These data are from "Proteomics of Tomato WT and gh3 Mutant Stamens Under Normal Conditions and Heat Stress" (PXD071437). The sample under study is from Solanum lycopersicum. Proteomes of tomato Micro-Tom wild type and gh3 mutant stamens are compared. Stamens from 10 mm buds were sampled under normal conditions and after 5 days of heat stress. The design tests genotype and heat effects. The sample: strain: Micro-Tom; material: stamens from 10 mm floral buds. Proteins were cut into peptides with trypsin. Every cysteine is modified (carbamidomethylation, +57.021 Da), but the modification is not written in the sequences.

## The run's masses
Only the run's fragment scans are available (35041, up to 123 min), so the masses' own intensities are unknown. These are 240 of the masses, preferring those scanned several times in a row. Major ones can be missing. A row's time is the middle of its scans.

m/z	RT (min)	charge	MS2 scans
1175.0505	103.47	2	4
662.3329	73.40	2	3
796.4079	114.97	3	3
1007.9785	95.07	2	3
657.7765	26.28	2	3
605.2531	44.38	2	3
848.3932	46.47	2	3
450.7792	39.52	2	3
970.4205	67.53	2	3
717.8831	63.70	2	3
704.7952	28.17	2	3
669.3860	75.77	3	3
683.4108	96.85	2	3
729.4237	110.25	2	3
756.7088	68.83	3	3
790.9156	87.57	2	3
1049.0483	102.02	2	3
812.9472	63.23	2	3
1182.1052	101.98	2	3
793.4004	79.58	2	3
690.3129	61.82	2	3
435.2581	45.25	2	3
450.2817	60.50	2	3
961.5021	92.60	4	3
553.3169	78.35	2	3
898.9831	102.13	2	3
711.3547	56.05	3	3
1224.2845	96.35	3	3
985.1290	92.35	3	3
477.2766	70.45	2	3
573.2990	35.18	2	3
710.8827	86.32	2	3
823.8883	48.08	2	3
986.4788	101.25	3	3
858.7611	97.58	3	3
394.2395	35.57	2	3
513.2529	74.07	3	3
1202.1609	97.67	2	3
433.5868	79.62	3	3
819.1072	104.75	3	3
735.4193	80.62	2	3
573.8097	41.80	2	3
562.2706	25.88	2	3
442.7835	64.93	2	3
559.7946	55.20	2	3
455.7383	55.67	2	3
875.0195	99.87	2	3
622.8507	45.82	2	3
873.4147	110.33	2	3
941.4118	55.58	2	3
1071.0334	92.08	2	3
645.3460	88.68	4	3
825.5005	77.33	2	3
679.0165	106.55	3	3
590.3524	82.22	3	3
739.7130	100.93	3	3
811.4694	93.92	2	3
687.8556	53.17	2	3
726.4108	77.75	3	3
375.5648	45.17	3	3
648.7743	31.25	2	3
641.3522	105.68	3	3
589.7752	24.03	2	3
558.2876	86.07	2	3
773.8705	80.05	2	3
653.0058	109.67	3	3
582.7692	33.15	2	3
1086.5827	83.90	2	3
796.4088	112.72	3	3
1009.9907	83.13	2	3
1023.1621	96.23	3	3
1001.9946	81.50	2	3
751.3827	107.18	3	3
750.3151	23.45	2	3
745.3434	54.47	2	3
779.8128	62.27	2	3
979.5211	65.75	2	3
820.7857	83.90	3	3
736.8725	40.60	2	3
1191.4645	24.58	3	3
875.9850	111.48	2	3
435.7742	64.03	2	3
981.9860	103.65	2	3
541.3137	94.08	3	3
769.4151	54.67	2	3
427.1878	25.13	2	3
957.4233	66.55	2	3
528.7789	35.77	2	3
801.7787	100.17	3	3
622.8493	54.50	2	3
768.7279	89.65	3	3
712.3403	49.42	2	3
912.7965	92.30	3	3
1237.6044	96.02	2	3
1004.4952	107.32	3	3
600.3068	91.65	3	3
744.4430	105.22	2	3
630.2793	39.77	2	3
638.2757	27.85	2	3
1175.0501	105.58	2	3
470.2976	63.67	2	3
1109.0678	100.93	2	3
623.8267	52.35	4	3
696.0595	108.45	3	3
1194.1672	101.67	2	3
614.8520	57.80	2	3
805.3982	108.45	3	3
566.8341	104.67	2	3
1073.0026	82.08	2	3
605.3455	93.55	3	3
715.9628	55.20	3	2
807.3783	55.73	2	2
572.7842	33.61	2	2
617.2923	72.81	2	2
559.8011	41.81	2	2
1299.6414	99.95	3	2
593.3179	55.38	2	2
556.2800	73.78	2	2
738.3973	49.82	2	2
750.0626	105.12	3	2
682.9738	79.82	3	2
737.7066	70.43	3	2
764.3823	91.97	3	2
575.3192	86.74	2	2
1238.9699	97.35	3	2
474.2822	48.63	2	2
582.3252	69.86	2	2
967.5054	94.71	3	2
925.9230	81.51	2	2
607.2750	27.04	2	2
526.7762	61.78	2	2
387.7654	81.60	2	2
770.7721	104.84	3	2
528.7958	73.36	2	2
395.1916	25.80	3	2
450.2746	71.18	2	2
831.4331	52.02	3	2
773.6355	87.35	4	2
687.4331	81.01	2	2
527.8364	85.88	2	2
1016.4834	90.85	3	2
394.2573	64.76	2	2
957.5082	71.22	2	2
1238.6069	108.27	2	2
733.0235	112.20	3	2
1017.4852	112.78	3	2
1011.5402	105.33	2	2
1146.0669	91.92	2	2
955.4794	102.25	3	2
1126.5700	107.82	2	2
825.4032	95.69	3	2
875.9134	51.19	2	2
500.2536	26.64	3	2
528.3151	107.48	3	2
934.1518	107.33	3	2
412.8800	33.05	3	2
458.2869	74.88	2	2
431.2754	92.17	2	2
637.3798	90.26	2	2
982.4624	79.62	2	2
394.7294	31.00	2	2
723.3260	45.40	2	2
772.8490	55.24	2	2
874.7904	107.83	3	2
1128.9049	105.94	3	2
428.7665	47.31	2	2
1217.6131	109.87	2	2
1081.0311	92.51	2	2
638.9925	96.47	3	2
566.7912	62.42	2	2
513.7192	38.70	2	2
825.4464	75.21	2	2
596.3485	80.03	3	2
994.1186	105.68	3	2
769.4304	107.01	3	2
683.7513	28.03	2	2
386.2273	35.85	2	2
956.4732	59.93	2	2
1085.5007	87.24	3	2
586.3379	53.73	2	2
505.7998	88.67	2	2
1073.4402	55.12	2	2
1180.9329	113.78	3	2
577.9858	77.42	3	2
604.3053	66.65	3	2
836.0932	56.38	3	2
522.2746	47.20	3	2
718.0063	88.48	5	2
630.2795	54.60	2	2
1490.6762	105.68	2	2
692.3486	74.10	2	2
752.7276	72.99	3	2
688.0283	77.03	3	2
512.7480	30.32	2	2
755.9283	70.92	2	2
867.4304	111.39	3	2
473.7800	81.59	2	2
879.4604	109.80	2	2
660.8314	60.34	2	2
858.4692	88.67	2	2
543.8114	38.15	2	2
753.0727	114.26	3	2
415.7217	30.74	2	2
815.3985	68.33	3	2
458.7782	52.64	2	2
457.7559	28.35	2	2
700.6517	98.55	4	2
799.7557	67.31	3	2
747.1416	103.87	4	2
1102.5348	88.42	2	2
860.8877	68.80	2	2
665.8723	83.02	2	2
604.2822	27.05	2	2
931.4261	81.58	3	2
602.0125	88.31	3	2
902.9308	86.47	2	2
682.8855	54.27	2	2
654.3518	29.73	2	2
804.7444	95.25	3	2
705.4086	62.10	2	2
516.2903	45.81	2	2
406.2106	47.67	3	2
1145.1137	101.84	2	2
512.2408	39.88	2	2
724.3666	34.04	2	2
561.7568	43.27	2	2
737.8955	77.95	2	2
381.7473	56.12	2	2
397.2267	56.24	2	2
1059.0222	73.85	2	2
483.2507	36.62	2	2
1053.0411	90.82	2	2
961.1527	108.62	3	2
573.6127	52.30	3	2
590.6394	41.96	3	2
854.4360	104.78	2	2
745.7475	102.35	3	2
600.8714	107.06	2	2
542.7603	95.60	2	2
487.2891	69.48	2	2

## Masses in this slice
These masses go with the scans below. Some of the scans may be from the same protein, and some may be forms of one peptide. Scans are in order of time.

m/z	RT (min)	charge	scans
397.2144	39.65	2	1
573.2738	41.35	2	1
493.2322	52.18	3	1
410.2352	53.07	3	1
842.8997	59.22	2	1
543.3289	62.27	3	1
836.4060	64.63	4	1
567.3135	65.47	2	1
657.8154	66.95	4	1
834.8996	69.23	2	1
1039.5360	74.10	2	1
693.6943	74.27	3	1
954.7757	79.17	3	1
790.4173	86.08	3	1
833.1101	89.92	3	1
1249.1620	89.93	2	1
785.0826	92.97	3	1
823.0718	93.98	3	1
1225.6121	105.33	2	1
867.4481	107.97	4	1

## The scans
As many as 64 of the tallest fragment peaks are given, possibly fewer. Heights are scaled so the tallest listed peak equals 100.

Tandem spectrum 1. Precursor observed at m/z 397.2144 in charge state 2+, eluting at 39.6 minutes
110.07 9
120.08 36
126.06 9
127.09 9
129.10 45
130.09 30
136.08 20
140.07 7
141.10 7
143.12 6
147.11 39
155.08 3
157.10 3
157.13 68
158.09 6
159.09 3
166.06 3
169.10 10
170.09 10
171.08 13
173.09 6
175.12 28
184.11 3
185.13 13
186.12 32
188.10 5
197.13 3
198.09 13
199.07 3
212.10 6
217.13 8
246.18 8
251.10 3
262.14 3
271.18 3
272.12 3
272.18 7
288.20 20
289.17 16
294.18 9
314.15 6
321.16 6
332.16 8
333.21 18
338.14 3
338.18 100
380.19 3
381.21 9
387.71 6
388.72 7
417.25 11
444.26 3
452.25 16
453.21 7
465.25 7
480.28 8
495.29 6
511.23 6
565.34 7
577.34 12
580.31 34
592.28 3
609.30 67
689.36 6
Likeliest peptide: ALGVDYR
Match confidence: 98%
Peak assignments: y_2 (338.18) | a_2 (157.13) | y_5 (609.30) | y_1 (175.12) | imm Y (136.08) | b_2 (185.13) | y_3 (453.21) | y_2-NH3 (321.16) | y_1-NH3 (158.09) | int GVD (272.12) | y_5-NH3 (592.28)

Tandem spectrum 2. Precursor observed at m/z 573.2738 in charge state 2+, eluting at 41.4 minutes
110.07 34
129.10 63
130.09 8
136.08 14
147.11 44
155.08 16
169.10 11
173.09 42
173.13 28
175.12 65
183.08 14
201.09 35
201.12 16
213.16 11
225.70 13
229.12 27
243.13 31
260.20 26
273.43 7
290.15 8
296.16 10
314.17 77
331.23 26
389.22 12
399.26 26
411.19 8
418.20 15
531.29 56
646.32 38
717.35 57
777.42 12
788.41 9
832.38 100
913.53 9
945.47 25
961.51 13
Likeliest peptide: EALDADIQDR
Match confidence: 99%
Peak assignments: y_7 (832.38) | b_3 (314.17) | y_1 (175.12) | y_6 (717.35) | y_4 (531.29) | a_2 (173.09) | y_5 (646.32) | b_2 (201.09) | int LD (229.12) | y_8 (945.47) | int LD-CO (201.12) | y_3 (418.20) | b_2-H2O (183.08) | b_3-H2O (296.16) | y_2 (290.15) | b_4-H2O (411.19)

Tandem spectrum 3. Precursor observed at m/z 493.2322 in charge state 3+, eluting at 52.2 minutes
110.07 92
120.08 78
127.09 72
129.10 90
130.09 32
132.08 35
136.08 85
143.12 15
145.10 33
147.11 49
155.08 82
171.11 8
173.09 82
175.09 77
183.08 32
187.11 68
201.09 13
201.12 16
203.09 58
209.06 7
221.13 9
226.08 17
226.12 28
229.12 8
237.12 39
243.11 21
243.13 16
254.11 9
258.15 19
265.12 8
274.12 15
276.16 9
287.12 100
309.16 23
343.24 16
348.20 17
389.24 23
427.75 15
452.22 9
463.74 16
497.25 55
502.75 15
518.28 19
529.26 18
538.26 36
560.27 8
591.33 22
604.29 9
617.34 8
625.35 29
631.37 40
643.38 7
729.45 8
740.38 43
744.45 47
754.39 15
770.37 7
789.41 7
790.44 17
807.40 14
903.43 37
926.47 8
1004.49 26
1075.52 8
Likeliest peptide: EAAMATYDKPIHM
Match confidence: 99%
Peak assignments: y_2 (287.12) | imm H (110.07) | imm Y (136.08) | a_2 (173.09) | y_4 (497.25) | y_6 (740.38) | y_9^2+ (538.26) | b_2-H2O (183.08) | y_5 (625.35) | y_8 (1004.49) | y_9-H2O^2+ (529.26) | int PIH (348.20) | int AAM (274.12) | y_8^2+ (502.75) | b_2 (201.09) | y_7^2+ (452.22) | b_3-H2O (254.11) | y_9 (1075.52)

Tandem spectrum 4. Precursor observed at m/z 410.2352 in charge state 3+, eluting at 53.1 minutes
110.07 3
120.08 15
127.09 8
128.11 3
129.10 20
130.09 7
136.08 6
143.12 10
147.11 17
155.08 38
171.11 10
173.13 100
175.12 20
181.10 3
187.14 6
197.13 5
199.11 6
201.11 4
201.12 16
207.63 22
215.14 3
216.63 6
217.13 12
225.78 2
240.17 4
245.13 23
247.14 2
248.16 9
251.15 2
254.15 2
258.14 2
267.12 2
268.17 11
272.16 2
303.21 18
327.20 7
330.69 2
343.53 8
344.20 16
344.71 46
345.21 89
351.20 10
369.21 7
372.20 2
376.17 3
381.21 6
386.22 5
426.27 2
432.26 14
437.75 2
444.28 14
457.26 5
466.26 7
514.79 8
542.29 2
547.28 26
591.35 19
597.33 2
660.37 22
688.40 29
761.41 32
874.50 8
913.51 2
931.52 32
Likeliest peptide: SLPGLTIDEKR
Match confidence: 99%
Peak assignments: a_2 (173.13) | int PG (155.08) | y_8 (931.52) | y_6 (761.41) | y_4 (547.28) | y_3-H2O^2+ (207.63) | y_5 (660.37) | y_1 (175.12) | y_2 (303.21) | b_2 (201.12) | y_3 (432.26) | int LPG (268.17) | int GL (171.11) | int GL-CO (143.12) | y_9^3+ (343.53) | y_9^2+ (514.79) | y_7 (874.50) | int PG-CO (127.09) | y_8^2+ (466.26) | int PGLT (369.21) | y_6^2+ (381.21) | y_3^2+ (216.63) | int LT-CO (187.14) | int LT-H2O (197.13) | y_8-H2O^2+ (457.26) | int LT (215.14) | int GLT (272.16) | y_6-H2O^2+ (372.20) | int EK (258.14) | int GLT-H2O (254.15) | y_8-H2O (913.51) | y_7^2+ (437.75) | y_5^2+ (330.69)
Probable co-eluting peptide: MPFVPTK (2+), giving y_1 (147.11) | y_2 (248.16) | y_3 (345.21) | b_3 (376.17) | y_4 (444.28) | y_5 (591.35) | y_6 (688.40)

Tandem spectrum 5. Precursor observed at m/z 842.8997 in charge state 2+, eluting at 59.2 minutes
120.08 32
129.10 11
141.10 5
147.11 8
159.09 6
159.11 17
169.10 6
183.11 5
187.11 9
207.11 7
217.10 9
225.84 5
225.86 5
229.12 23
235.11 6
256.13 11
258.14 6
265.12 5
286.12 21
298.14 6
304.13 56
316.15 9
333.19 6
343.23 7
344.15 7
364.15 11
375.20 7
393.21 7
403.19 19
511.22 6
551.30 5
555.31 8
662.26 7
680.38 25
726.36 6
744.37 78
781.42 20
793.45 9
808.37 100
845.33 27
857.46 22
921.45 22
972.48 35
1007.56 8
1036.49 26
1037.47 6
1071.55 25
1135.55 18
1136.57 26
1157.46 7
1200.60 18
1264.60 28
Likeliest peptide: FSSVEVDLPAM[Oxidation]M[Oxidation]AQK
Match confidence: 99%
Peak assignments: y_7 (808.37) | y_7-CH4SO (744.37) | b_3-H2O (304.13) | y_9-CH4SO (972.48) | imm F (120.08) | y_11 (1264.60) | y_9 (1036.49) | y_10-CH4SO (1071.55) | y_8-CH4SO (857.46) | y_8 (921.45) | b_4-H2O (403.19) | y_10 (1135.55) | y_1-H2O (129.10) | b_2-H2O (217.10) | int SVE (316.15) | y_1 (147.11) | int PAM[Oxidation]M[Oxidation]AQ (662.26) | int EVD (344.15) | a_2 (207.11) | b_2 (235.11) | int SVE-H2O (298.14) | y_2-NH3 (258.14)

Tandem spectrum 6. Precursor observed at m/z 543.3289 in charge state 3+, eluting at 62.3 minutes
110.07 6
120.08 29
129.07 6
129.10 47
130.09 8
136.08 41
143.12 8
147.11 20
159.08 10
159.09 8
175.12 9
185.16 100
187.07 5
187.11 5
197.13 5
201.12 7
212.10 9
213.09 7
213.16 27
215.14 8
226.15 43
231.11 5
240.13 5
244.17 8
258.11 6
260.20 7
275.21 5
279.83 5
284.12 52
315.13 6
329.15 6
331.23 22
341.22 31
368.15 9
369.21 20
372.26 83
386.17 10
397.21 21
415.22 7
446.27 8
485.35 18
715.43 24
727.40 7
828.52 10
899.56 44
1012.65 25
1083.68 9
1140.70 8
Likeliest peptide: IVSSTGALALTEIPKK
Match confidence: 90%
Peak assignments: a_2 (185.16) | y_3 (372.26) | y_1-H2O (129.10) | y_8 (899.56) | int PK (226.15) | b_2 (213.16) | y_9 (1012.65) | y_6 (715.43) | b_4-H2O (369.21) | y_1 (147.11) | y_4 (485.35) | y_7 (828.52) | int TG (159.08) | y_10 (1083.68) | int LT (215.14) | y_11 (1140.70) | y_1-NH3 (130.09) | int ALTE (415.22) | int GA (129.07) | int LT-H2O (197.13) | int VS (187.11) | y_2 (275.21)

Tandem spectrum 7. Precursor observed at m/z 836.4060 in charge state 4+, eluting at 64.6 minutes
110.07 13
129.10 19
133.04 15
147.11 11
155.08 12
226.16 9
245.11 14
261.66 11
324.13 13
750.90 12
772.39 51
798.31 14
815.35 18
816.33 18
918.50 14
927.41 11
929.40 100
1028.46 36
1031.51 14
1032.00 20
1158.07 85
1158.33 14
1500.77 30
Likeliest peptide: EGHVDYDLVPGVCYTHPEVASVGKTEEQVK
Match confidence: 90%
Peak assignments: b_8 (929.40) | y_21^2+ (1158.07) | y_21^3+ (772.39) | b_9 (1028.46) | y_14 (1500.77) | y_1-H2O (129.10) | b_7 (816.33) | imm C(cam) (133.04) | y_8 (918.50) | y_18^2+ (1031.51) | b_7-H2O (798.31) | imm H (110.07) | b_3 (324.13) | int PG (155.08) | y_14^2+ (750.90) | y_1 (147.11)

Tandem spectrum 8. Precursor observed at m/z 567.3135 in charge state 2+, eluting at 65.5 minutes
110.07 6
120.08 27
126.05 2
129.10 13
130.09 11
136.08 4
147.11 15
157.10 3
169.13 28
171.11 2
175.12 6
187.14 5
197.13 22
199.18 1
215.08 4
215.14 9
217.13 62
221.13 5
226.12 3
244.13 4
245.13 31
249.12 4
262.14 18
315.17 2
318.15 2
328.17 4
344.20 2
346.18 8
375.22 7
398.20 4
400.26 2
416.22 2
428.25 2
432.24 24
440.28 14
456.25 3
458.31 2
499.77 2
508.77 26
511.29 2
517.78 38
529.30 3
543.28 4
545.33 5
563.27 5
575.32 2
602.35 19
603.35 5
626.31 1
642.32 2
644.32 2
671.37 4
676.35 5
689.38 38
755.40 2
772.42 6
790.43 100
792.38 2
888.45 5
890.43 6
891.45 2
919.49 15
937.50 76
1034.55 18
Likeliest peptide: VPFTSGLGLDK
Match confidence: 99%
Peak assignments: y_8 (790.43) | y_9 (937.50) | int PF-CO (217.13) | y_7 (689.38) | y_10^2+ (517.78) | int PF (245.13) | a_2 (169.13) | imm F (120.08) | y_10-H2O^2+ (508.77) | y_4 (432.24) | b_2 (197.13) | y_6 (602.35) | y_10 (1034.55) | y_2 (262.14) | y_9-H2O (919.49) | y_1 (147.11) | y_1-H2O (129.10) | y_1-NH3 (130.09) | int PFT (346.18) | y_3 (375.22) | y_8-H2O (772.42) | y_5 (545.33) | int FT-CO (221.13) | y_2-H2O (244.13) | int FT (249.12) | y_7-H2O (671.37) | int PFT-H2O (328.17) | int SGLG (315.17) | int GL (171.11) | b_3 (344.20)

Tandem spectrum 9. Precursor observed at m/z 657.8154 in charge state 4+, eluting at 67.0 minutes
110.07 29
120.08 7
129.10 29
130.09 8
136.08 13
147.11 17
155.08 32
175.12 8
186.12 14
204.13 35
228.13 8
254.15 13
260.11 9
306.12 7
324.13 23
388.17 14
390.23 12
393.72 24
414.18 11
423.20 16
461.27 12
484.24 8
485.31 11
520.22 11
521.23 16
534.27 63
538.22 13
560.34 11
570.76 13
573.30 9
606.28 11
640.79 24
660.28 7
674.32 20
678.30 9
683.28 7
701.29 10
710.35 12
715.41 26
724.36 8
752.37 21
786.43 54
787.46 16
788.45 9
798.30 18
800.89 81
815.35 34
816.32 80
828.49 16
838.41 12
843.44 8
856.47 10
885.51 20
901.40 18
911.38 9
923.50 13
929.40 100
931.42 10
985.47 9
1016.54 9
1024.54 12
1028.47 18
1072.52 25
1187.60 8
Compared with scan 7, this peptide measures about 714.36 Da lighter. The peaks in common include scan 7's b_3, b_7, b_8, b_9 and y_1. Shifted by that mass, divided by the ion's charge: scan 7's y_8 to 204.13 (y_2 here), y_14^2+ to 393.72 (y_8^2+ here), y_18^2+ to 674.32 (y_12^2+ here), y_21^2+ to 800.89 (y_15^2+ here), y_21^3+ to 534.27 (y_15^3+ here).
Likeliest peptide: EGHVDYDLVPGVCYTHPEVASVGK
Match confidence: 99%
Peak assignments: b_8 (929.40) | y_15^2+ (800.89) | b_7 (816.32) | y_15^3+ (534.27) | y_8 (786.43) | y_2 (204.13) | int PG (155.08) | imm H (110.07) | y_1-H2O (129.10) | y_8^2+ (393.72) | b_3 (324.13) | y_14^2+ (752.37) | y_12^2+ (674.32) | b_9 (1028.47) | a_8 (901.40) | b_7-H2O (798.30) | y_1 (147.11) | b_4 (423.20) | y_2-H2O (186.12) | b_5 (538.22) | int VPG (254.15) | imm Y (136.08) | y_9 (923.50) | y_10 (1024.54) | y_4 (390.23) | y_5 (461.27) | int PGVC (414.18) | b_5-H2O (520.22) | y_6 (560.34) | b_6 (701.29) | int VC (260.11) | int PGVCYT (678.30) | b_8-H2O (911.38) | int PEVAS (484.24) | y_11 (1187.60) | y_1-NH3 (130.09) | b_3-H2O (306.12) | b_6-H2O (683.28)

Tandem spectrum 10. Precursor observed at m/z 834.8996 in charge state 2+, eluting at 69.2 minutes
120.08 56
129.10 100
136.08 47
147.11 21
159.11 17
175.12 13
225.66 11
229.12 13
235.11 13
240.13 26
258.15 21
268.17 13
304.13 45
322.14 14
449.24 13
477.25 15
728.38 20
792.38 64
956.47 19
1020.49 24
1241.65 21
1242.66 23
Against scan 5, this peptide measures about 16.00 Da lighter. Shared peaks include scan 5's b_2 and y_1. Shifted by that mass: scan 5's y_7 to 792.38, y_9 to 1020.49.
Likeliest peptide: FSSVEVDLPAM[Oxidation]MAQK
Match confidence: 85%
Peak assignments: y_1-H2O (129.10) | y_7 (792.38) | imm F (120.08) | b_3-H2O (304.13) | y_9 (1020.49) | y_1 (147.11) | y_2-NH3 (258.15) | y_7-CH4SO (728.38) | b_9-H2O (956.47) | y_4 (477.25) | b_3 (322.14) | b_2 (235.11) | int VE (229.12)

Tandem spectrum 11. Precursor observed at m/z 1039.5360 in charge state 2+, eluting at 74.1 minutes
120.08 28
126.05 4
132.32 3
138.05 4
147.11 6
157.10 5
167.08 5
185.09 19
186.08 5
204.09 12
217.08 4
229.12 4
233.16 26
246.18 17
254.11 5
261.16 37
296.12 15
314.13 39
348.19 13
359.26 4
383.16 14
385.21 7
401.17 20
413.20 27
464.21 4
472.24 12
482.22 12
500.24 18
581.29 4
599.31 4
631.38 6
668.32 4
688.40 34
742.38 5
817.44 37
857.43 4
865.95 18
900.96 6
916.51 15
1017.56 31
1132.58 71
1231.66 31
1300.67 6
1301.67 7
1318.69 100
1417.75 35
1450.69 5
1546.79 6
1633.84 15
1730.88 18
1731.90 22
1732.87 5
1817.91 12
Likeliest peptide: FLSPSEVSVDTVEGGNTIVK
Match confidence: 99%
Peak assignments: y_13 (1318.69) | y_11 (1132.58) | int PSE (314.13) | b_2 (261.16) | y_8 (817.44) | y_14 (1417.75) | y_7 (688.40) | y_10 (1017.56) | y_12 (1231.66) | imm F (120.08) | int PSEV (413.20) | a_2 (233.16) | y_17 iso1 (1731.90) | int SPSE (401.17) | int SP (185.09) | int PSEVS (500.24) | y_17^2+ (865.95) | y_17 (1730.88) | y_2 (246.18) | y_9 (916.51) | int PSE-H2O (296.12) | y_16 (1633.84) | b_3 (348.19) | y_18 (1817.91) | int LSPS (385.21) | y_13-NH3 (1301.67) | y_6 (631.38) | y_15 (1546.79) | y_18-NH3^2+ (900.96) | y_13-H2O (1300.67) | y_1 (147.11) | int SP-H2O (167.08) | int SP-CO (157.10) | b_7-H2O (742.38) | y_17-NH3^2+ (857.43) | int SE (217.08) | int EV (229.12) | y_3 (359.26)

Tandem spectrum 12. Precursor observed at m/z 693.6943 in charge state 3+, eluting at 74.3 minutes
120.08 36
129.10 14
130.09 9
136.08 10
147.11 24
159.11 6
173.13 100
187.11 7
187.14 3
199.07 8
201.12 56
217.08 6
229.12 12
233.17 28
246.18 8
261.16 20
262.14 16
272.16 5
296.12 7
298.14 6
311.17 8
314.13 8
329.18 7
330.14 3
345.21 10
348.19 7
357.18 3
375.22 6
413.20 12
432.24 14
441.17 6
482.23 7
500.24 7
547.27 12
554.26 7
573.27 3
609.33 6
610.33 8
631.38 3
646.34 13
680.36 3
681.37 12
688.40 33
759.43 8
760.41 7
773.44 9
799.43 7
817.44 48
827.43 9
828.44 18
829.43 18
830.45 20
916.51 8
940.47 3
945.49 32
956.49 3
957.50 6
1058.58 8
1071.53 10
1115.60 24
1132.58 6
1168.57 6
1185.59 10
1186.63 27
Likeliest peptide: FLSPSEVSVDTVEGGNTIVK selected as M+1
Match confidence: 90%
Peak assignments: y_8 (817.44) | imm F (120.08) | y_7 (688.40) | a_2 (233.17) | y_1 (147.11) | b_2 (261.16) | y_1-H2O (129.10) | int PSEV (413.20) | y_1-NH3 (130.09) | int PSE (314.13) | y_2 (246.18) | y_9 (916.51) | int NTI-H2O (311.17) | y_8-H2O (799.43) | int PSEVS (500.24) | b_3 (348.19) | int PSE-H2O (296.12) | int NTI (329.18) | y_19-NH3^2+ (957.50) | y_11 (1132.58) | y_6 (631.38) | int GGNT (330.14)

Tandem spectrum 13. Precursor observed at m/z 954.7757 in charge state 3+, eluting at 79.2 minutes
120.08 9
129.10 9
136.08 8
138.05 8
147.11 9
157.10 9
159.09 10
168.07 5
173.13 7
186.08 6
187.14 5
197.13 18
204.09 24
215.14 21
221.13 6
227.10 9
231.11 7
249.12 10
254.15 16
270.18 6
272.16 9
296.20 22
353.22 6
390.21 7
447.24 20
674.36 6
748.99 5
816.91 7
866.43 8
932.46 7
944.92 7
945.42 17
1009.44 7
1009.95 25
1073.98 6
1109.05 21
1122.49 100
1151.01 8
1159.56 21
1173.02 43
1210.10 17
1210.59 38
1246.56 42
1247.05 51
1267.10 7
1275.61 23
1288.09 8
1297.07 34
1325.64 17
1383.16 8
Likeliest peptide: none found

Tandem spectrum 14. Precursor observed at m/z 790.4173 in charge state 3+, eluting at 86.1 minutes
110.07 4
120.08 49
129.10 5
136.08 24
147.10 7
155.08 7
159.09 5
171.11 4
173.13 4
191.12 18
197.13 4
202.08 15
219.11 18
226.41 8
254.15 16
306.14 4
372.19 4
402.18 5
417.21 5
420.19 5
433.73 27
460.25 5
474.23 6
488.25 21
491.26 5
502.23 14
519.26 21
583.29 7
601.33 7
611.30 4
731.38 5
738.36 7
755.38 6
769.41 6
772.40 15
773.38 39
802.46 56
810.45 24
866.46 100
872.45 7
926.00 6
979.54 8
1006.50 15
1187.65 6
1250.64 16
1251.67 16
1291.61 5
Likeliest peptide: FASNVPGVYAIGDVIPGPM[Oxidation]LAHK
Match confidence: 99%
Peak assignments: y_8 (866.46) | y_8-CH4SO (802.46) | imm F (120.08) | y_8^2+ (433.73) | imm Y (136.08) | int PGVYA (488.25) | b_5 (519.26) | a_2 (191.12) | b_2 (219.11) | int VPG (254.15) | y_12 (1250.64) | b_8 (772.40) | int SN (202.08) | b_10 (1006.50) | b_5-NH3 (502.23) | y_9 (979.54) | int PGVYAI (601.33) | int PGPM[Oxidation]LA (583.29) | int PG (155.08) | y_18^2+ (926.00) | b_8-NH3 (755.38) | y_7 (769.41) | b_13 (1291.61) | y_1-H2O (129.10) | b_4 (420.19) | int PGVY (417.21) | b_4-H2O (402.18) | a_5 (491.26) | int ASNV (372.19) | int IG (171.11) | int VP (197.13) | imm H (110.07) | b_3 (306.14)

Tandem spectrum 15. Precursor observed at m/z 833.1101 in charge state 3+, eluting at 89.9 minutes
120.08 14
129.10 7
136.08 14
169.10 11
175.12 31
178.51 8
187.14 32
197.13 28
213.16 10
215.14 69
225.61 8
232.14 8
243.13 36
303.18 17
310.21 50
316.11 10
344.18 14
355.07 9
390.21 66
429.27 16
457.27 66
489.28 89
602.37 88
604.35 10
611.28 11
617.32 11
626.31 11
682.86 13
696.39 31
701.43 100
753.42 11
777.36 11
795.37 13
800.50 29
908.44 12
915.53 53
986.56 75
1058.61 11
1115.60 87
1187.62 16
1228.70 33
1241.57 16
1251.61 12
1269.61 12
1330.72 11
Likeliest peptide: LTLEPAAGGEQTTLEADVVLVSAGR
Match confidence: 90%
Other contenders: LTLEPSGGGDQTILEADVVLVSAGR 5%
More than one peptide fits the precursor and some of the fragments.
Peak assignments under the best match: y_7 (701.43) | y_5 (489.28) | y_6 (602.37) | y_11 (1115.60) | y_10 (986.56) | b_2 (215.14) | y_4 (390.21) | b_4 (457.27) | y_9 (915.53) | b_3-H2O (310.21) | int LE (243.13) | y_12 (1228.70) | a_2 (187.14) | b_7 (696.39) | y_1 (175.12) | y_8 (800.50) | b_2-H2O (197.13) | y_3 (303.18) | a_4 (429.27) | int TLE (344.18) | b_13-H2O (1251.61) | b_8 (753.42) | int PA (169.10) | int VL (213.16) | int EAD (316.11) | y_2 (232.14)

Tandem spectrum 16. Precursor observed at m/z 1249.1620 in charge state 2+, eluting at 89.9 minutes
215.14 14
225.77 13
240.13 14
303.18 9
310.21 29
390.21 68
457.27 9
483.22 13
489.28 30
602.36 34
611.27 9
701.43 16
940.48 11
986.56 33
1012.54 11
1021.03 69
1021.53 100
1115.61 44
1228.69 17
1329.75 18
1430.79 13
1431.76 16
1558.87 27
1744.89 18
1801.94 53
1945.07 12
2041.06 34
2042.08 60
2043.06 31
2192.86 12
The same neutral mass as scan 15, in a different charge state and at about the same time. Recurring here: that scan's y_3, y_4, y_5, y_6, y_7, y_10, y_11 and y_12.
Likeliest peptide: LTLEPAAGGEQTTLEADVVLVSAGR
Match confidence: 99%
Peak assignments: y_21^2+ iso1 (1021.53) | y_21^2+ (1021.03) | y_4 (390.21) | y_18 (1801.94) | y_11 (1115.61) | y_21 (2041.06) | y_6 (602.36) | y_10 (986.56) | y_5 (489.28) | b_3-H2O (310.21) | y_15 (1558.87) | y_17 (1744.89) | y_13 (1329.75) | y_12 (1228.69) | y_7 (701.43) | b_2 (215.14) | int PAA (240.13) | y_14 (1430.79) | int PAAGGE (483.22) | y_21-NH3^2+ (1012.54) | b_4 (457.27) | y_3 (303.18)

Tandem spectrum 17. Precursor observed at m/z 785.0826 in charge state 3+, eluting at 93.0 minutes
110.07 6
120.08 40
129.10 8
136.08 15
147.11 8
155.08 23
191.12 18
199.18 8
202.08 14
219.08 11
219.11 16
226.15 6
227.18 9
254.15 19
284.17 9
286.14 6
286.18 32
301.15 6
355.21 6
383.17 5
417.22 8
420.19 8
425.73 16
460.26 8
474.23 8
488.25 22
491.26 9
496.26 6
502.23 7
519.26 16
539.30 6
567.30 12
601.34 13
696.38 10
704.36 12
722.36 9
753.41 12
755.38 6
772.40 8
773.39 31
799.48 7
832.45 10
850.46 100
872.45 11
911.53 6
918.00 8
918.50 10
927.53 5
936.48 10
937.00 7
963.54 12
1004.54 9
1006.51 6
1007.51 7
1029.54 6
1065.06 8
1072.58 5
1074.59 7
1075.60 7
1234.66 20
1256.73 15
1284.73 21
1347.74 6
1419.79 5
Relative to scan 14, this peptide measures about 16.00 Da lighter. Shared peaks include scan 14's b_2, b_4, b_5, b_8 and b_10. Moved by the same mass, divided by the ion's charge: that scan's y_7 to 753.41, y_8 to 850.46, y_8^2+ to 425.73, y_9 to 963.54, y_12 to 1234.66.
Likeliest peptide: FASNVPGVYAIGDVIPGPMLAHK
Match confidence: 99%
Peak assignments: y_8 (850.46) | imm F (120.08) | int PG (155.08) | int PGVYA (488.25) | y_12 (1234.66) | int VPG (254.15) | a_2 (191.12) | b_5 (519.26) | b_2 (219.11) | y_8^2+ (425.73) | imm Y (136.08) | int SN (202.08) | int PGVYAI (601.34) | y_9 (963.54) | int PGPMLA (567.30) | y_7 (753.41) | y_18^2+ iso1 (918.50) | y_6 (696.38) | y_16-NH3^2+ (832.45) | y_2 (284.17) | a_5 (491.26) | b_8 (772.40) | y_1 (147.11) | y_18^2+ (918.00) | b_4 (420.19) | y_8-NH3^2+ (417.22) | y_1-H2O (129.10) | b_5-NH3 (502.23) | b_10 iso1 (1007.51) | int PGPML (496.26) | imm H (110.07) | b_8-NH3 (755.38) | y_13 (1347.74) | int IGD (286.14) | y_3 (355.21) | b_10 (1006.51) | int SNV (301.15) | int PGPM (383.17)

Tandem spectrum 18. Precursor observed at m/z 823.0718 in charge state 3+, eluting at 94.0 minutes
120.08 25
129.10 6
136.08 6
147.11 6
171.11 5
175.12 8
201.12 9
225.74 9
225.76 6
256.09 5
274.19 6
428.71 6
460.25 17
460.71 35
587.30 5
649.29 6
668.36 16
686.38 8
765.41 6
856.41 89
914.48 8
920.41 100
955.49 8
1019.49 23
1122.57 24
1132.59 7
Likeliest peptide: LGSEVTVVEFASDIVPTM[Oxidation]DGEVR selected as M+1
Match confidence: 90%
Peak assignments: y_8 (920.41) | y_8-CH4SO (856.41) | y_8^2+ (460.71) | imm F (120.08) | y_9 (1019.49) | y_4 (460.25) | b_7-H2O (668.36) | int VT (201.12) | b_7 (686.38) | y_9-CH4SO (955.49) | b_9 (914.48) | y_1 (175.12) | b_11 (1132.59) | y_8-CH4SO^2+ (428.71) | y_2 (274.19) | b_2 (171.11) | b_6 (587.30)

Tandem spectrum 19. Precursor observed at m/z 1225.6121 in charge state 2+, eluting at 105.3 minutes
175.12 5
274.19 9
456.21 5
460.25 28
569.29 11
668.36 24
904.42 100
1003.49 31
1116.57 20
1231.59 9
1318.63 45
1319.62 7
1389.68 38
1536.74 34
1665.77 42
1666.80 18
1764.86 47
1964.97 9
Likeliest peptide: LGSEVTVVEFASDIVPTMDGEVR
Match confidence: 99%
Peak assignments: y_8 (904.42) | y_16 (1764.86) | y_12 (1318.63) | y_15 (1665.77) | y_13 (1389.68) | y_14 (1536.74) | y_9 (1003.49) | y_4 (460.25) | b_7-H2O (668.36) | y_10 (1116.57) | b_6-H2O (569.29) | y_2 (274.19) | y_18 (1964.97) | y_11 (1231.59) | y_1 (175.12)

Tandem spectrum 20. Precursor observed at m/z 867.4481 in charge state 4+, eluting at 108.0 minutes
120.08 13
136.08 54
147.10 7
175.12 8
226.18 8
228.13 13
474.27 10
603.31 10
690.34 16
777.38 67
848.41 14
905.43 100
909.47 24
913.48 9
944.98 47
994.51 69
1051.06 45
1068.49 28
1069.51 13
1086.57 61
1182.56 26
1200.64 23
Likeliest peptide: ILGVHIM[Oxidation]SSNAGELIHEAVLALNYGASSEDIAR
Match confidence: 90%
Peak assignments: y_9 (905.43) | b_19^2+ (994.51) | y_7 (777.38) | b_21^2+ (1086.57) | imm Y (136.08) | b_18^2+ (944.98) | b_20^2+ (1051.06) | y_10 (1068.49) | y_11 (1182.56) | b_17^2+ (909.47) | y_6 (690.34) | y_8 (848.41) | int LN (228.13) | y_4 (474.27) | y_5 (603.31) | y_1 (175.12)

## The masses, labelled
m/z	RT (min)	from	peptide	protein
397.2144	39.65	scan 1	ALGVDYR	Dihydrolipoyl dehydrogenase (Q8GT30)
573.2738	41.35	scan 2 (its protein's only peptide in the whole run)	EALDADIQDR	Uncharacterized protein (A0A3Q7HS36) (rests on one peptide)
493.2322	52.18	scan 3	EAAMATYDKPIHM	Dihydrolipoyl dehydrogenase (Q8GT30)
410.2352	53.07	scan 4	SLPGLTIDEKR	Dihydrolipoyl dehydrogenase (Q8GT30)
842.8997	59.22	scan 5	FSSVEVDLPAM[Oxidation]M[Oxidation]AQK	Dihydrolipoyl dehydrogenase (Q8GT30)
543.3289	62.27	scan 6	IVSSTGALALTEIPKK	Dihydrolipoyl dehydrogenase (Q8GT30)
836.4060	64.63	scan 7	EGHVDYDLVPGVCYTHPEVASVGKTEEQVK	Dihydrolipoyl dehydrogenase (Q8GT30)
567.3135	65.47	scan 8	VPFTSGLGLDK	Dihydrolipoyl dehydrogenase (Q8GT30)
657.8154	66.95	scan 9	EGHVDYDLVPGVCYTHPEVASVGK	Dihydrolipoyl dehydrogenase (Q8GT30)
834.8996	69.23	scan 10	FSSVEVDLPAM[Oxidation]MAQK	Dihydrolipoyl dehydrogenase (Q8GT30)
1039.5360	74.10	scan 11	FLSPSEVSVDTVEGGNTIVK	Dihydrolipoyl dehydrogenase (Q8GT30)
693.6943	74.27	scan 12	FLSPSEVSVDTVEGGNTIVK selected as M+1	Dihydrolipoyl dehydrogenase (Q8GT30)
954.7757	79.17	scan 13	not assigned	-
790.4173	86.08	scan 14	FASNVPGVYAIGDVIPGPM[Oxidation]LAHK	Dihydrolipoyl dehydrogenase (Q8GT30)
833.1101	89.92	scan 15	LTLEPAAGGEQTTLEADVVLVSAGR	Dihydrolipoyl dehydrogenase (Q8GT30)
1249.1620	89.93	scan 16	LTLEPAAGGEQTTLEADVVLVSAGR	Dihydrolipoyl dehydrogenase (Q8GT30)
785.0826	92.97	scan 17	FASNVPGVYAIGDVIPGPMLAHK	Dihydrolipoyl dehydrogenase (Q8GT30)
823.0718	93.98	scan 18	LGSEVTVVEFASDIVPTM[Oxidation]DGEVR selected as M+1	Dihydrolipoyl dehydrogenase (Q8GT30)
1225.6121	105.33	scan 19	LGSEVTVVEFASDIVPTMDGEVR	Dihydrolipoyl dehydrogenase (Q8GT30)
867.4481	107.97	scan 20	ILGVHIM[Oxidation]SSNAGELIHEAVLALNYGASSEDIAR	Dihydrolipoyl dehydrogenase (Q8GT30)

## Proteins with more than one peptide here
- Scans 1, 3, 4, 5, 6, 7, 8, 9, 10, 11, 12, 14, 15, 16, 17, 18, 19 and 20: 13 peptides of Dihydrolipoyl dehydrogenase (LOC544237, Q8GT30). These scans cover residues 107-121, 150-169, 183-209, 229-251, 283-318, 335-357, 373-409, 442-474 and 488-500 of its 500 residues.